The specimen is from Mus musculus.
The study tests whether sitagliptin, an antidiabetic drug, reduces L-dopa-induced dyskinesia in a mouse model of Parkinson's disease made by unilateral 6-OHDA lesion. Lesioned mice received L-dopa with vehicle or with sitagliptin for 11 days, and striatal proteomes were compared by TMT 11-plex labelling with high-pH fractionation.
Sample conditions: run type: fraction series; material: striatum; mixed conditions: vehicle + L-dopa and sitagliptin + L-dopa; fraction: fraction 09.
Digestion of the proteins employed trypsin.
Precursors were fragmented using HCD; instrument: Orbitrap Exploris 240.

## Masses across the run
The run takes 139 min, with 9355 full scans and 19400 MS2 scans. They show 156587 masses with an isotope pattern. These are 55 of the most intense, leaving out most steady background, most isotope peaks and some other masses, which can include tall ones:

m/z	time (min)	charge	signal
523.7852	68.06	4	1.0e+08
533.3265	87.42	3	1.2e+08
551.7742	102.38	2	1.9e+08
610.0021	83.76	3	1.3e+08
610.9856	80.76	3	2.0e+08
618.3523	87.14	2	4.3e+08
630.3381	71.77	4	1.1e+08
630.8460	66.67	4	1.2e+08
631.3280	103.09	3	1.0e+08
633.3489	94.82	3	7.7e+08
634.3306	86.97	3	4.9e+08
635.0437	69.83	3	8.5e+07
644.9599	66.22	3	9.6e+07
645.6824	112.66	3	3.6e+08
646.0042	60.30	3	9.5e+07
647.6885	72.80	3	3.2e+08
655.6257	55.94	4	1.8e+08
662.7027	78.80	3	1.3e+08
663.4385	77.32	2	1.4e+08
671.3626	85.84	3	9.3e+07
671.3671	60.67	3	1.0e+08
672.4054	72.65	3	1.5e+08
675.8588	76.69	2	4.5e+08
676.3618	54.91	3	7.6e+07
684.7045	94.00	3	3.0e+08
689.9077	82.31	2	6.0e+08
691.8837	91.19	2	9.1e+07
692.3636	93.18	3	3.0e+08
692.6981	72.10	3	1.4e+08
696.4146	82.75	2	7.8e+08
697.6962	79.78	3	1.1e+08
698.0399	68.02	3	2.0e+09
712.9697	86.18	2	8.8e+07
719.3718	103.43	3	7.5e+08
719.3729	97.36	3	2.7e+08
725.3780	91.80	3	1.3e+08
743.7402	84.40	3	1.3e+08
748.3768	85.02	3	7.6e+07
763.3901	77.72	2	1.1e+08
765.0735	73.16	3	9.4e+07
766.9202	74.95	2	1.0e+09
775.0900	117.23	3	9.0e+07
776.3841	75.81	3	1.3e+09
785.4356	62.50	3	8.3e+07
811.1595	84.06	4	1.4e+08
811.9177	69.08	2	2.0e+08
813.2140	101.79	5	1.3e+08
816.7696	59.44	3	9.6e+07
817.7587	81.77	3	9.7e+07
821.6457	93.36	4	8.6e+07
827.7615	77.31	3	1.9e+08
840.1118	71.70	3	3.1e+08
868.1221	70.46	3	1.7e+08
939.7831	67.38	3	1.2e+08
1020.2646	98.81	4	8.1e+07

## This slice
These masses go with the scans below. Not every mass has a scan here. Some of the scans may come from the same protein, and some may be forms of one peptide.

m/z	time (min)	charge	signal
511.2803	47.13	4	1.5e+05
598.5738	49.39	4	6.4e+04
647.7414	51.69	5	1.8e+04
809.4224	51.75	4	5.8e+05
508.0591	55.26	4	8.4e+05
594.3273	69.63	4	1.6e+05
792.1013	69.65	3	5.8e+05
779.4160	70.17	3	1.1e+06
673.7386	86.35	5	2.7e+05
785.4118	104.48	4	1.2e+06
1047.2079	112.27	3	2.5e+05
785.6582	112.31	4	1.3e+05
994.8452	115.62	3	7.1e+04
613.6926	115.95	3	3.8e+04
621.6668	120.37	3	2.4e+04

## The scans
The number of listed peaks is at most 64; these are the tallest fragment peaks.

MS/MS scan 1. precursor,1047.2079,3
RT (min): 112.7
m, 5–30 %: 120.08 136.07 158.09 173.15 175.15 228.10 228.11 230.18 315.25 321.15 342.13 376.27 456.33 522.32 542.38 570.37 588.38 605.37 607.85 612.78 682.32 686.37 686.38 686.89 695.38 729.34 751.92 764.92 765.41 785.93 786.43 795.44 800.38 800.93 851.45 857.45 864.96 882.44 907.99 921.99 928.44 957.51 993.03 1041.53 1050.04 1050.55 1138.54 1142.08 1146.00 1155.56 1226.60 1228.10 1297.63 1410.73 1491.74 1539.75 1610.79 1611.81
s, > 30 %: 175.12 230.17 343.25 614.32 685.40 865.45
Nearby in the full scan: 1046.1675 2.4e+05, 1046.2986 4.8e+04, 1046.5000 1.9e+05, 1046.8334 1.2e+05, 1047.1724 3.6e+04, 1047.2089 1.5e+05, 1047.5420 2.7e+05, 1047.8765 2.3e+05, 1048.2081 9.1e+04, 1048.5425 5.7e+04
Match: (+229.16)-LLNN(+0.98)GDK(+229.16)WEAEIAANIQADYLYR
Chance of being right: 99%
Competing matches: none close
Source protein: NADH dehydrogenase [ubiquinone] iron-sulfur protein 8, mitochondrial (Ndufs8, Q8K3J1)
Fragment assignments:
175.12: y1
614.32: y4
729.34: y5
800.38: y6
928.44: y7
1041.53: y8
1155.56: y9
1226.60: y10
1297.63: y11
1410.73: y12
1539.75: y13
1610.79: y14
1142.08: y17^2
1228.10: y19^2
343.25: b1
456.33: b2
570.37: b3
685.40: b4
857.45: b6
607.85: b7^2
765.41: b9^2
800.93: b10^2
865.45: b11^2
921.99: b12^2
957.51: b13^2
993.03: b14^2
1050.04: b15^2
158.09: y1-17
321.15: y2-17
1138.54: y9-17
315.25: a1
542.38: a3
136.07: imm Y
230.17: whole tag
1050.55: b15^2 iso1
1611.81: y14 iso1

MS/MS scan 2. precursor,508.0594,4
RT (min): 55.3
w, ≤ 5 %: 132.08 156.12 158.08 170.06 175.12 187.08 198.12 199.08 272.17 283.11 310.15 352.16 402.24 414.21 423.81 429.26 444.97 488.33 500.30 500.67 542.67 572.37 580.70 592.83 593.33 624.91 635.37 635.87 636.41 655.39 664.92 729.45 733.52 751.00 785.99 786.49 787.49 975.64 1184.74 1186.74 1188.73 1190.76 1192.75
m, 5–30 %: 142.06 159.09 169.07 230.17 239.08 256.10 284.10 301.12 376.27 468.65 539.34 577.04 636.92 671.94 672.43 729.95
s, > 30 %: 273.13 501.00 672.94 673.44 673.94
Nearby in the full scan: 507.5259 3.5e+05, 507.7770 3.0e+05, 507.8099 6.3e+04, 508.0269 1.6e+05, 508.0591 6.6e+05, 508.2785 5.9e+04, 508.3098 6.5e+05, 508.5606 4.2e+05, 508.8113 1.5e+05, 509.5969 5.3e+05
Match: NWLDPAK(+229.16)EIK(+229.16)K(+229.16)
Chance of being right: 95%
Competing matches: none close
Source protein: Band 4.1-like protein 3 (Epb41l3, Q9WV92)
Fragment assignments:
376.27: y1
733.52: y2
423.81: y3^2
975.64: y4
488.33: y4^2
444.97: y5^3
468.65: y6^3
751.00: y7^2
501.00: y7^3
539.34: y8^3
577.04: y9^3
301.12: b2
414.21: b3
283.11: b2-18
284.10: b2-17
273.13: a2
655.39: internal-PAK(+229.16)E
159.09: imm W
230.17: whole tag

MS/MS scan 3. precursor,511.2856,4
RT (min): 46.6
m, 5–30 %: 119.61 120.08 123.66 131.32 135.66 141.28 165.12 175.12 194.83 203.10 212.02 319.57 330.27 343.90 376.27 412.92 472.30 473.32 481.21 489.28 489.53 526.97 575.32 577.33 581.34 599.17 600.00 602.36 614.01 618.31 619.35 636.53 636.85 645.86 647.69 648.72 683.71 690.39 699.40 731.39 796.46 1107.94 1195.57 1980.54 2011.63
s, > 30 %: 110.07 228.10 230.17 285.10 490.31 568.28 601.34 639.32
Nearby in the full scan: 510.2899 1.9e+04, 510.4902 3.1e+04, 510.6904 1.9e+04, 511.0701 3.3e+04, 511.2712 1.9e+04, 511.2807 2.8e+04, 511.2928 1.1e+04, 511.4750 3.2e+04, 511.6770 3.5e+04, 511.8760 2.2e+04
Match: HM(+15.99)VLAALENK(+229.16)AENK(+229.16)
Chance of being right: 98%
Competing matches: none close
Source protein: N-alpha-acetyltransferase 10 (Naa10, Q9QY36)
Fragment assignments:
376.27: y1
490.31: y2
619.35: y3
690.39: y4
581.34: y6^2
645.86: y7^2
285.10: b2
568.28: b5
639.32: b6
472.30: y2-18
601.34: y3-18
636.85: y7-18^2
575.32: b6-64
110.07: imm H
230.17: whole tag

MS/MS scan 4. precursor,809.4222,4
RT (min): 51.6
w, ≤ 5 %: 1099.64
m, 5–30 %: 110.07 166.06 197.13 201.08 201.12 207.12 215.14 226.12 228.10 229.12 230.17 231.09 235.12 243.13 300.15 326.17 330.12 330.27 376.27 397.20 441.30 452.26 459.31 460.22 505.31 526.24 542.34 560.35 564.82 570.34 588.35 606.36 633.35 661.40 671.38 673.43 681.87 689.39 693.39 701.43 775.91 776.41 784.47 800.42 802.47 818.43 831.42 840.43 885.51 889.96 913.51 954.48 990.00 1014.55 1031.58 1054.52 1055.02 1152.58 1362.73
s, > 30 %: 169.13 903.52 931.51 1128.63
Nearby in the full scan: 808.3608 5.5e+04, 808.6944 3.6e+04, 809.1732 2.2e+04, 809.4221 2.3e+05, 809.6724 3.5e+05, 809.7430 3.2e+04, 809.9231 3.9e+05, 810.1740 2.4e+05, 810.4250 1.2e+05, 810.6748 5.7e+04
Match: LETK(+229.16)TEPVEAEVESTPHPQPLSTEK(+229.16)
Chance of being right: 99%
Competing matches: none close
Source protein: Band 4.1-like protein 3 (Epb41l3, Q9WV92)
Fragment assignments:
376.27: y1
505.31: y2
606.36: y3
693.39: y4
903.52: y6
452.26: y6^2
1031.58: y7
1128.63: y8
564.82: y8^2
633.35: y9^2
1362.73: y10
681.87: y10^2
775.91: y12^2
840.43: y13^2
889.96: y14^2
954.48: y15^2
990.00: y16^2
1054.52: y17^2
1152.58: y19^2
243.13: b2
701.43: b4
802.47: b5
931.51: b6
588.35: y3-18
885.51: y6-18
1014.55: y7-17
831.42: y13-18^2
326.17: b3-18
784.47: b5-18
913.51: b6-18
215.14: a2
673.43: a4
169.13: internal-PV-28
197.13: internal-PV
201.08: internal-EA
201.12: internal-LS
207.12: internal-PH-28
226.12: internal-PQ
229.12: internal-VE
231.09: internal-ET
235.12: internal-PH
300.15: internal-VEA
330.12: internal-EAE
397.20: internal-PVEA
441.30: internal-TK(+229.16)-18
459.31: internal-TK(+229.16)
460.22: internal-PHPQ
526.24: internal-PVEAE
542.34: internal-TK(+229.16)T-18
560.35: internal-TK(+229.16)T
689.39: internal-ETK(+229.16)T
110.07: imm H
230.17: whole tag
776.41: y12^2 iso1
1055.02: y17^2 iso1

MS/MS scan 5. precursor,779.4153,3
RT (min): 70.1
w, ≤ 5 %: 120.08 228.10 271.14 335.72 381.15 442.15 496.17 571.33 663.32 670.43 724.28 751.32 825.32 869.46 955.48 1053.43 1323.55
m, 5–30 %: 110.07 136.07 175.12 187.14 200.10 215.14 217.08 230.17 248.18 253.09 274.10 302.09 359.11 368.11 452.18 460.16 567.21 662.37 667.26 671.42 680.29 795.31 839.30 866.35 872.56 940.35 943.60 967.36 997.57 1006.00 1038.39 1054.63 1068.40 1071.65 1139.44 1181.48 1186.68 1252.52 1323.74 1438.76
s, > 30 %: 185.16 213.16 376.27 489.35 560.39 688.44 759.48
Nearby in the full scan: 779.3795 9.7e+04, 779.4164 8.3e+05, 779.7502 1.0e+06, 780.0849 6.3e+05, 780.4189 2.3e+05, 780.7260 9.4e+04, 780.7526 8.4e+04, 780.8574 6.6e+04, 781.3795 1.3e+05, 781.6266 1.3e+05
Match: IVITGDADIDHDQALAQAIK(+229.16)
Chance of being right: 99%
Competing matches: none close
Source protein: Band 4.1-like protein 3 (Epb41l3, Q9WV92)
Fragment assignments:
376.27: y1
489.35: y2
560.39: y3
688.44: y4
759.48: y5
872.56: y6
943.60: y7
1071.65: y8
1186.68: y9
1323.74: y10
662.37: y10^2
1438.76: y11
869.46: y14^2
955.48: y16^2
1006.00: y17^2
213.16: b2
670.43: y4-18
671.42: y4-17
1054.63: y8-17
185.16: a2
187.14: internal-IT-28
200.10: internal-QA
215.14: internal-IT
253.09: internal-DH
271.14: internal-AQA
274.10: internal-TGD
302.09: internal-DAD
359.11: internal-GDAD
368.11: internal-DHD
381.15: internal-HDQ
452.18: internal-HDQA
496.17: internal-DHDQ
110.07: imm H
230.17: whole tag

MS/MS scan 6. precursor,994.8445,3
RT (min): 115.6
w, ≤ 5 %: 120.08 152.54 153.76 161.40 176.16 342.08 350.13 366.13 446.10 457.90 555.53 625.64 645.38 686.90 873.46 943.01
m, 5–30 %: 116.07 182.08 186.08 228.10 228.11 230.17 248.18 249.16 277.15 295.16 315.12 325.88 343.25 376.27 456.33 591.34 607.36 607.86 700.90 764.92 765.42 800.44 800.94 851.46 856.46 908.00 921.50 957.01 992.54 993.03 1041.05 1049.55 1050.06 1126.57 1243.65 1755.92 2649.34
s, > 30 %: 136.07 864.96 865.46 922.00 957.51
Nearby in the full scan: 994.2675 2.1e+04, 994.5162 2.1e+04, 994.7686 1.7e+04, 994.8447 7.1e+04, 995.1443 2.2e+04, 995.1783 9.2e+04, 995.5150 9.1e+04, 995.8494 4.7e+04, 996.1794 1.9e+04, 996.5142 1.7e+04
Match: (+229.16)-LLNNGDK(+229.16)WEAEIAANIQADYLY
Chance of being right: 99%
Competing matches: none close
Source protein: NADH dehydrogenase [ubiquinone] iron-sulfur protein 8, mitochondrial (Ndufs8, Q8K3J1)
Fragment assignments:
182.08: y1
295.16: y2
343.25: b1
456.33: b2
856.46: b6
607.36: b7^2
764.92: b9^2
800.44: b10^2
864.96: b11^2
921.50: b12^2
957.01: b13^2
992.54: b14^2
1049.55: b15^2
277.15: y2-18
1041.05: b15-17^2
315.12: internal-QAD
350.13: internal-ADY
136.07: imm Y
230.17: whole tag
607.86: b7^2 iso1
765.42: b9^2 iso1
800.94: b10^2 iso1
865.46: b11^2 iso1
922.00: b12^2 iso1
993.03: b14^2 iso1
1050.06: b15^2 iso1

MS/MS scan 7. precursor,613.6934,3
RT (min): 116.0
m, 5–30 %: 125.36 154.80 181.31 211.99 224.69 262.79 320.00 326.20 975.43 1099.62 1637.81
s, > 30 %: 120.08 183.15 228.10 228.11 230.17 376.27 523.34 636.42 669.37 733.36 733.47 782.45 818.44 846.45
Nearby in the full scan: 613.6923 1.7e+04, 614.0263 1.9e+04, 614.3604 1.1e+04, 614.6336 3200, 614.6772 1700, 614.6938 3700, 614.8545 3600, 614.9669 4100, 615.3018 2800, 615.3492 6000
Match: (+229.16)-M(+15.99)LENIFLPLFK(+229.16)
Chance of being right: 99%
Competing matches: none close
Source protein: AMP deaminase 3 (Ampd3, O08739)
Fragment assignments:
376.27: y1
523.34: y2
636.42: y3
733.47: y4
733.36: b4
846.45: b5
669.37: b4-64
782.45: b5-64
120.08: imm F
230.17: whole tag

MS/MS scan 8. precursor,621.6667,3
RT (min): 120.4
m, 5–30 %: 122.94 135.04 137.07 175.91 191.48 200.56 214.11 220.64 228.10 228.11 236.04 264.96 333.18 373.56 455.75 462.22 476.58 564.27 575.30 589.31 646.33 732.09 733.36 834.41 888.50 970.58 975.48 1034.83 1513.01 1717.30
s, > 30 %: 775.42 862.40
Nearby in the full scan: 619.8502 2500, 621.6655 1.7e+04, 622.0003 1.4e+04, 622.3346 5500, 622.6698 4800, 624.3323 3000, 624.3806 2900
Match: (+229.16)-LMDGSEILSLLESAR
Chance of being right: 99%
Competing matches: none close
Source protein: Band 4.1-like protein 3 (Epb41l3, Q9WV92)
Fragment assignments:
333.18: y3
462.22: y4
575.30: y5
775.42: y7
888.50: y8
589.31: b3
646.33: b4
733.36: b5
862.40: b6
975.48: b7
834.41: a6

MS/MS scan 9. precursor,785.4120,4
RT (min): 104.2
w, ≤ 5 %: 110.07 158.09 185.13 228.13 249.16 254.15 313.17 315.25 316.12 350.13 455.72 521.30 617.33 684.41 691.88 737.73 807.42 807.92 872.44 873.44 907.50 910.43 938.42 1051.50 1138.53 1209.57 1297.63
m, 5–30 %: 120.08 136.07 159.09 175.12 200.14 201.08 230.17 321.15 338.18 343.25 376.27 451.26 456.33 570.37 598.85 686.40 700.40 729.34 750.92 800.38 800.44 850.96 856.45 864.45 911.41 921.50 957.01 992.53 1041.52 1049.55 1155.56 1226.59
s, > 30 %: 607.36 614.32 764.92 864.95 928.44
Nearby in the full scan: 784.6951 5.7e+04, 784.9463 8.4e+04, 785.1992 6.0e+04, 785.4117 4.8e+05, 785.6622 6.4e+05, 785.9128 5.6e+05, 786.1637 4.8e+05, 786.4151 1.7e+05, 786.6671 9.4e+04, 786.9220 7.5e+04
Relative to scan 1, the neutral mass is about 0.98 Da lighter. Shared peaks include that scan's y4, y5, y6, y7, y8, y9, y10 and y11. Moved by the same mass, divided by the ion's charge: scan 1's b4 to 684.41, b6 to 856.45, b7^2 to 607.36, b9^2 to 764.92, b10^2 to 800.44.
Match: (+229.16)-LLNNGDK(+229.16)WEAEIAANIQADYLYR
Chance of being right: 99%
Competing matches: none close
Source protein: NADH dehydrogenase [ubiquinone] iron-sulfur protein 8, mitochondrial (Ndufs8, Q8K3J1)
Fragment assignments:
175.12: y1
338.18: y2
451.26: y3
614.32: y4
729.34: y5
800.38: y6
928.44: y7
1041.52: y8
1155.56: y9
1226.59: y10
1297.63: y11
343.25: b1
456.33: b2
570.37: b3
684.41: b4
856.45: b6
607.36: b7^2
700.40: b8^2
764.92: b9^2
800.44: b10^2
864.95: b11^2
921.50: b12^2
957.01: b13^2
992.53: b14^2
1049.55: b15^2
158.09: y1-17
321.15: y2-17
910.43: y7-18
911.41: y7-17
455.72: y7-18^2
1138.53: y9-17
1209.57: y10-17
598.85: b7-17^2
691.88: b8-17^2
315.25: a1
185.13: internal-IA
200.14: internal-LN-28
201.08: internal-EA
228.13: internal-LN
316.12: internal-WE
350.13: internal-ADY
136.07: imm Y
159.09: imm W
230.17: whole tag

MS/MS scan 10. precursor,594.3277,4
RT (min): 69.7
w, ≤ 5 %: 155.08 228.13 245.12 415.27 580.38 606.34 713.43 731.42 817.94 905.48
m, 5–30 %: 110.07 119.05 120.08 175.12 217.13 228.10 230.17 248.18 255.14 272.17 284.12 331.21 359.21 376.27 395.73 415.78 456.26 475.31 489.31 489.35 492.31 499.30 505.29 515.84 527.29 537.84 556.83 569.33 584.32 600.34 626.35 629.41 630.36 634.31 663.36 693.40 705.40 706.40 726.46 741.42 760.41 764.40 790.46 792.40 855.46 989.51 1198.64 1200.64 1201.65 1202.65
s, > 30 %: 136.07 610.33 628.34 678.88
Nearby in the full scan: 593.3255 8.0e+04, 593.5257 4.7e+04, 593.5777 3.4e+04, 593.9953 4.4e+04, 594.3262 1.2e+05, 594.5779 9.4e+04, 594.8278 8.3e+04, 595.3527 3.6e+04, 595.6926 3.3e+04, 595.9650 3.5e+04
Match: (+229.16)-EPATINYPFEK(+229.16)GPLSPR
Chance of being right: 99%
Competing matches: none close
Source protein: NADH dehydrogenase [ubiquinone] iron-sulfur protein 8, mitochondrial (Ndufs8, Q8K3J1)
Fragment assignments:
175.12: y1
272.17: y2
569.33: y5
626.35: y6
492.31: y7^2
556.83: y8^2
630.36: y9^2
678.88: y10^2
760.41: y11^2
359.21: b1
456.26: b2
527.29: b3
628.34: b4
741.42: b5
855.46: b6
255.14: y2-17
228.13: y4-17^2
610.33: b4-18
331.21: a1
499.30: a3
600.34: a4
713.43: a5
155.08: internal-GP
217.13: internal-PF-28
245.12: internal-PF
731.42: internal-PFEK(+229.16)
120.08: imm F
136.07: imm Y
230.17: whole tag

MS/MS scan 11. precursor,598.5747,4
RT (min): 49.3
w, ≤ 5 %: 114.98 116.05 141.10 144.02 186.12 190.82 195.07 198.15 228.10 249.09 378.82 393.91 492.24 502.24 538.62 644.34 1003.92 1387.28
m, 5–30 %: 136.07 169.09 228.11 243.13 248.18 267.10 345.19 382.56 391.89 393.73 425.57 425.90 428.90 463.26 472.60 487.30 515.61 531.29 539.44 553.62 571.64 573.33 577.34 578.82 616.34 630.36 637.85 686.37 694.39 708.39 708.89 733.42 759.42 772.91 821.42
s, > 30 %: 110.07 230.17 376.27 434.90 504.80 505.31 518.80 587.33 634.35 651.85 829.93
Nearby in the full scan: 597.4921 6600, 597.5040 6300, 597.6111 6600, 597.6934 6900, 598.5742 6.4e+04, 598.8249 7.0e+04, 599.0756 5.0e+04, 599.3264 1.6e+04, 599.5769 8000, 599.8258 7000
Match: (+229.16)-DVSVRLHHELENVEEK(+229.16)
Chance of being right: 99%
Competing matches: none close
Source protein: Microtubule cross-linking factor 3 (Mtcl3, Q6NZL0)
Fragment assignments:
376.27: y1
505.31: y2
634.35: y3
733.42: y4
345.19: b1
531.29: b3
630.36: b4
393.73: b5^2
518.80: b7^2
587.33: b8^2
391.89: b8^3
651.85: b9^2
434.90: b9^3
708.39: b10^2
472.60: b10^3
772.91: b11^2
515.61: b11^3
829.93: b12^2
553.62: b12^3
487.30: y2-18
616.34: y3-18
578.82: b8-17^2
821.42: b12-17^2
243.13: internal-EL
249.09: internal-HE-18
267.10: internal-HE
110.07: imm H
230.17: whole tag

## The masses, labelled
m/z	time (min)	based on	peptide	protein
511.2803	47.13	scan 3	HM(+15.99)VLAALENK(+229.16)AENK(+229.16)	Naa10
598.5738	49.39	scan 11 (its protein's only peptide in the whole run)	(+229.16)-DVSVRLHHELENVEEK(+229.16)	Mtcl3 (rests on one peptide)
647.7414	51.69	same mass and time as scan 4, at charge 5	LETK(+229.16)TEPVEAEVESTPHPQPLSTEK(+229.16)	Epb41l3
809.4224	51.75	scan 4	LETK(+229.16)TEPVEAEVESTPHPQPLSTEK(+229.16)	Epb41l3
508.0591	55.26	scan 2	NWLDPAK(+229.16)EIK(+229.16)K(+229.16)	Epb41l3
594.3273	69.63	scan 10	(+229.16)-EPATINYPFEK(+229.16)GPLSPR	Ndufs8
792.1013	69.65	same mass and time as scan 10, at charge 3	(+229.16)-EPATINYPFEK(+229.16)GPLSPR	Ndufs8
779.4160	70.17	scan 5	IVITGDADIDHDQALAQAIK(+229.16)	Epb41l3
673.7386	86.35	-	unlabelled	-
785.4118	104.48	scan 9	(+229.16)-LLNNGDK(+229.16)WEAEIAANIQADYLYR	Ndufs8
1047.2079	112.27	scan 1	(+229.16)-LLNN(+0.98)GDK(+229.16)WEAEIAANIQADYLYR	Ndufs8
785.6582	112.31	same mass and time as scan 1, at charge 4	(+229.16)-LLNN(+0.98)GDK(+229.16)WEAEIAANIQADYLYR	Ndufs8
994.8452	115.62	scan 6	(+229.16)-LLNNGDK(+229.16)WEAEIAANIQADYLY	Ndufs8
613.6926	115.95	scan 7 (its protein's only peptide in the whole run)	(+229.16)-M(+15.99)LENIFLPLFK(+229.16)	Ampd3 (rests on one peptide)
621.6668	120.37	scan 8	(+229.16)-LMDGSEILSLLESAR	Epb41l3

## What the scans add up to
- Scans 1, 6, 9 and 10: 3 peptides of NADH dehydrogenase [ubiquinone] iron-sulfur protein 8, mitochondrial (Ndufs8, Q8K3J1). These scans cover residues 80-96 and 190-212 of its 212 residues.
- Scans 2, 4, 5 and 8: 4 peptides of Band 4.1-like protein 3 (Epb41l3, Q9WV92). These scans cover residues 171-181, 631-645, 665-689 and 881-900 of its 929 residues.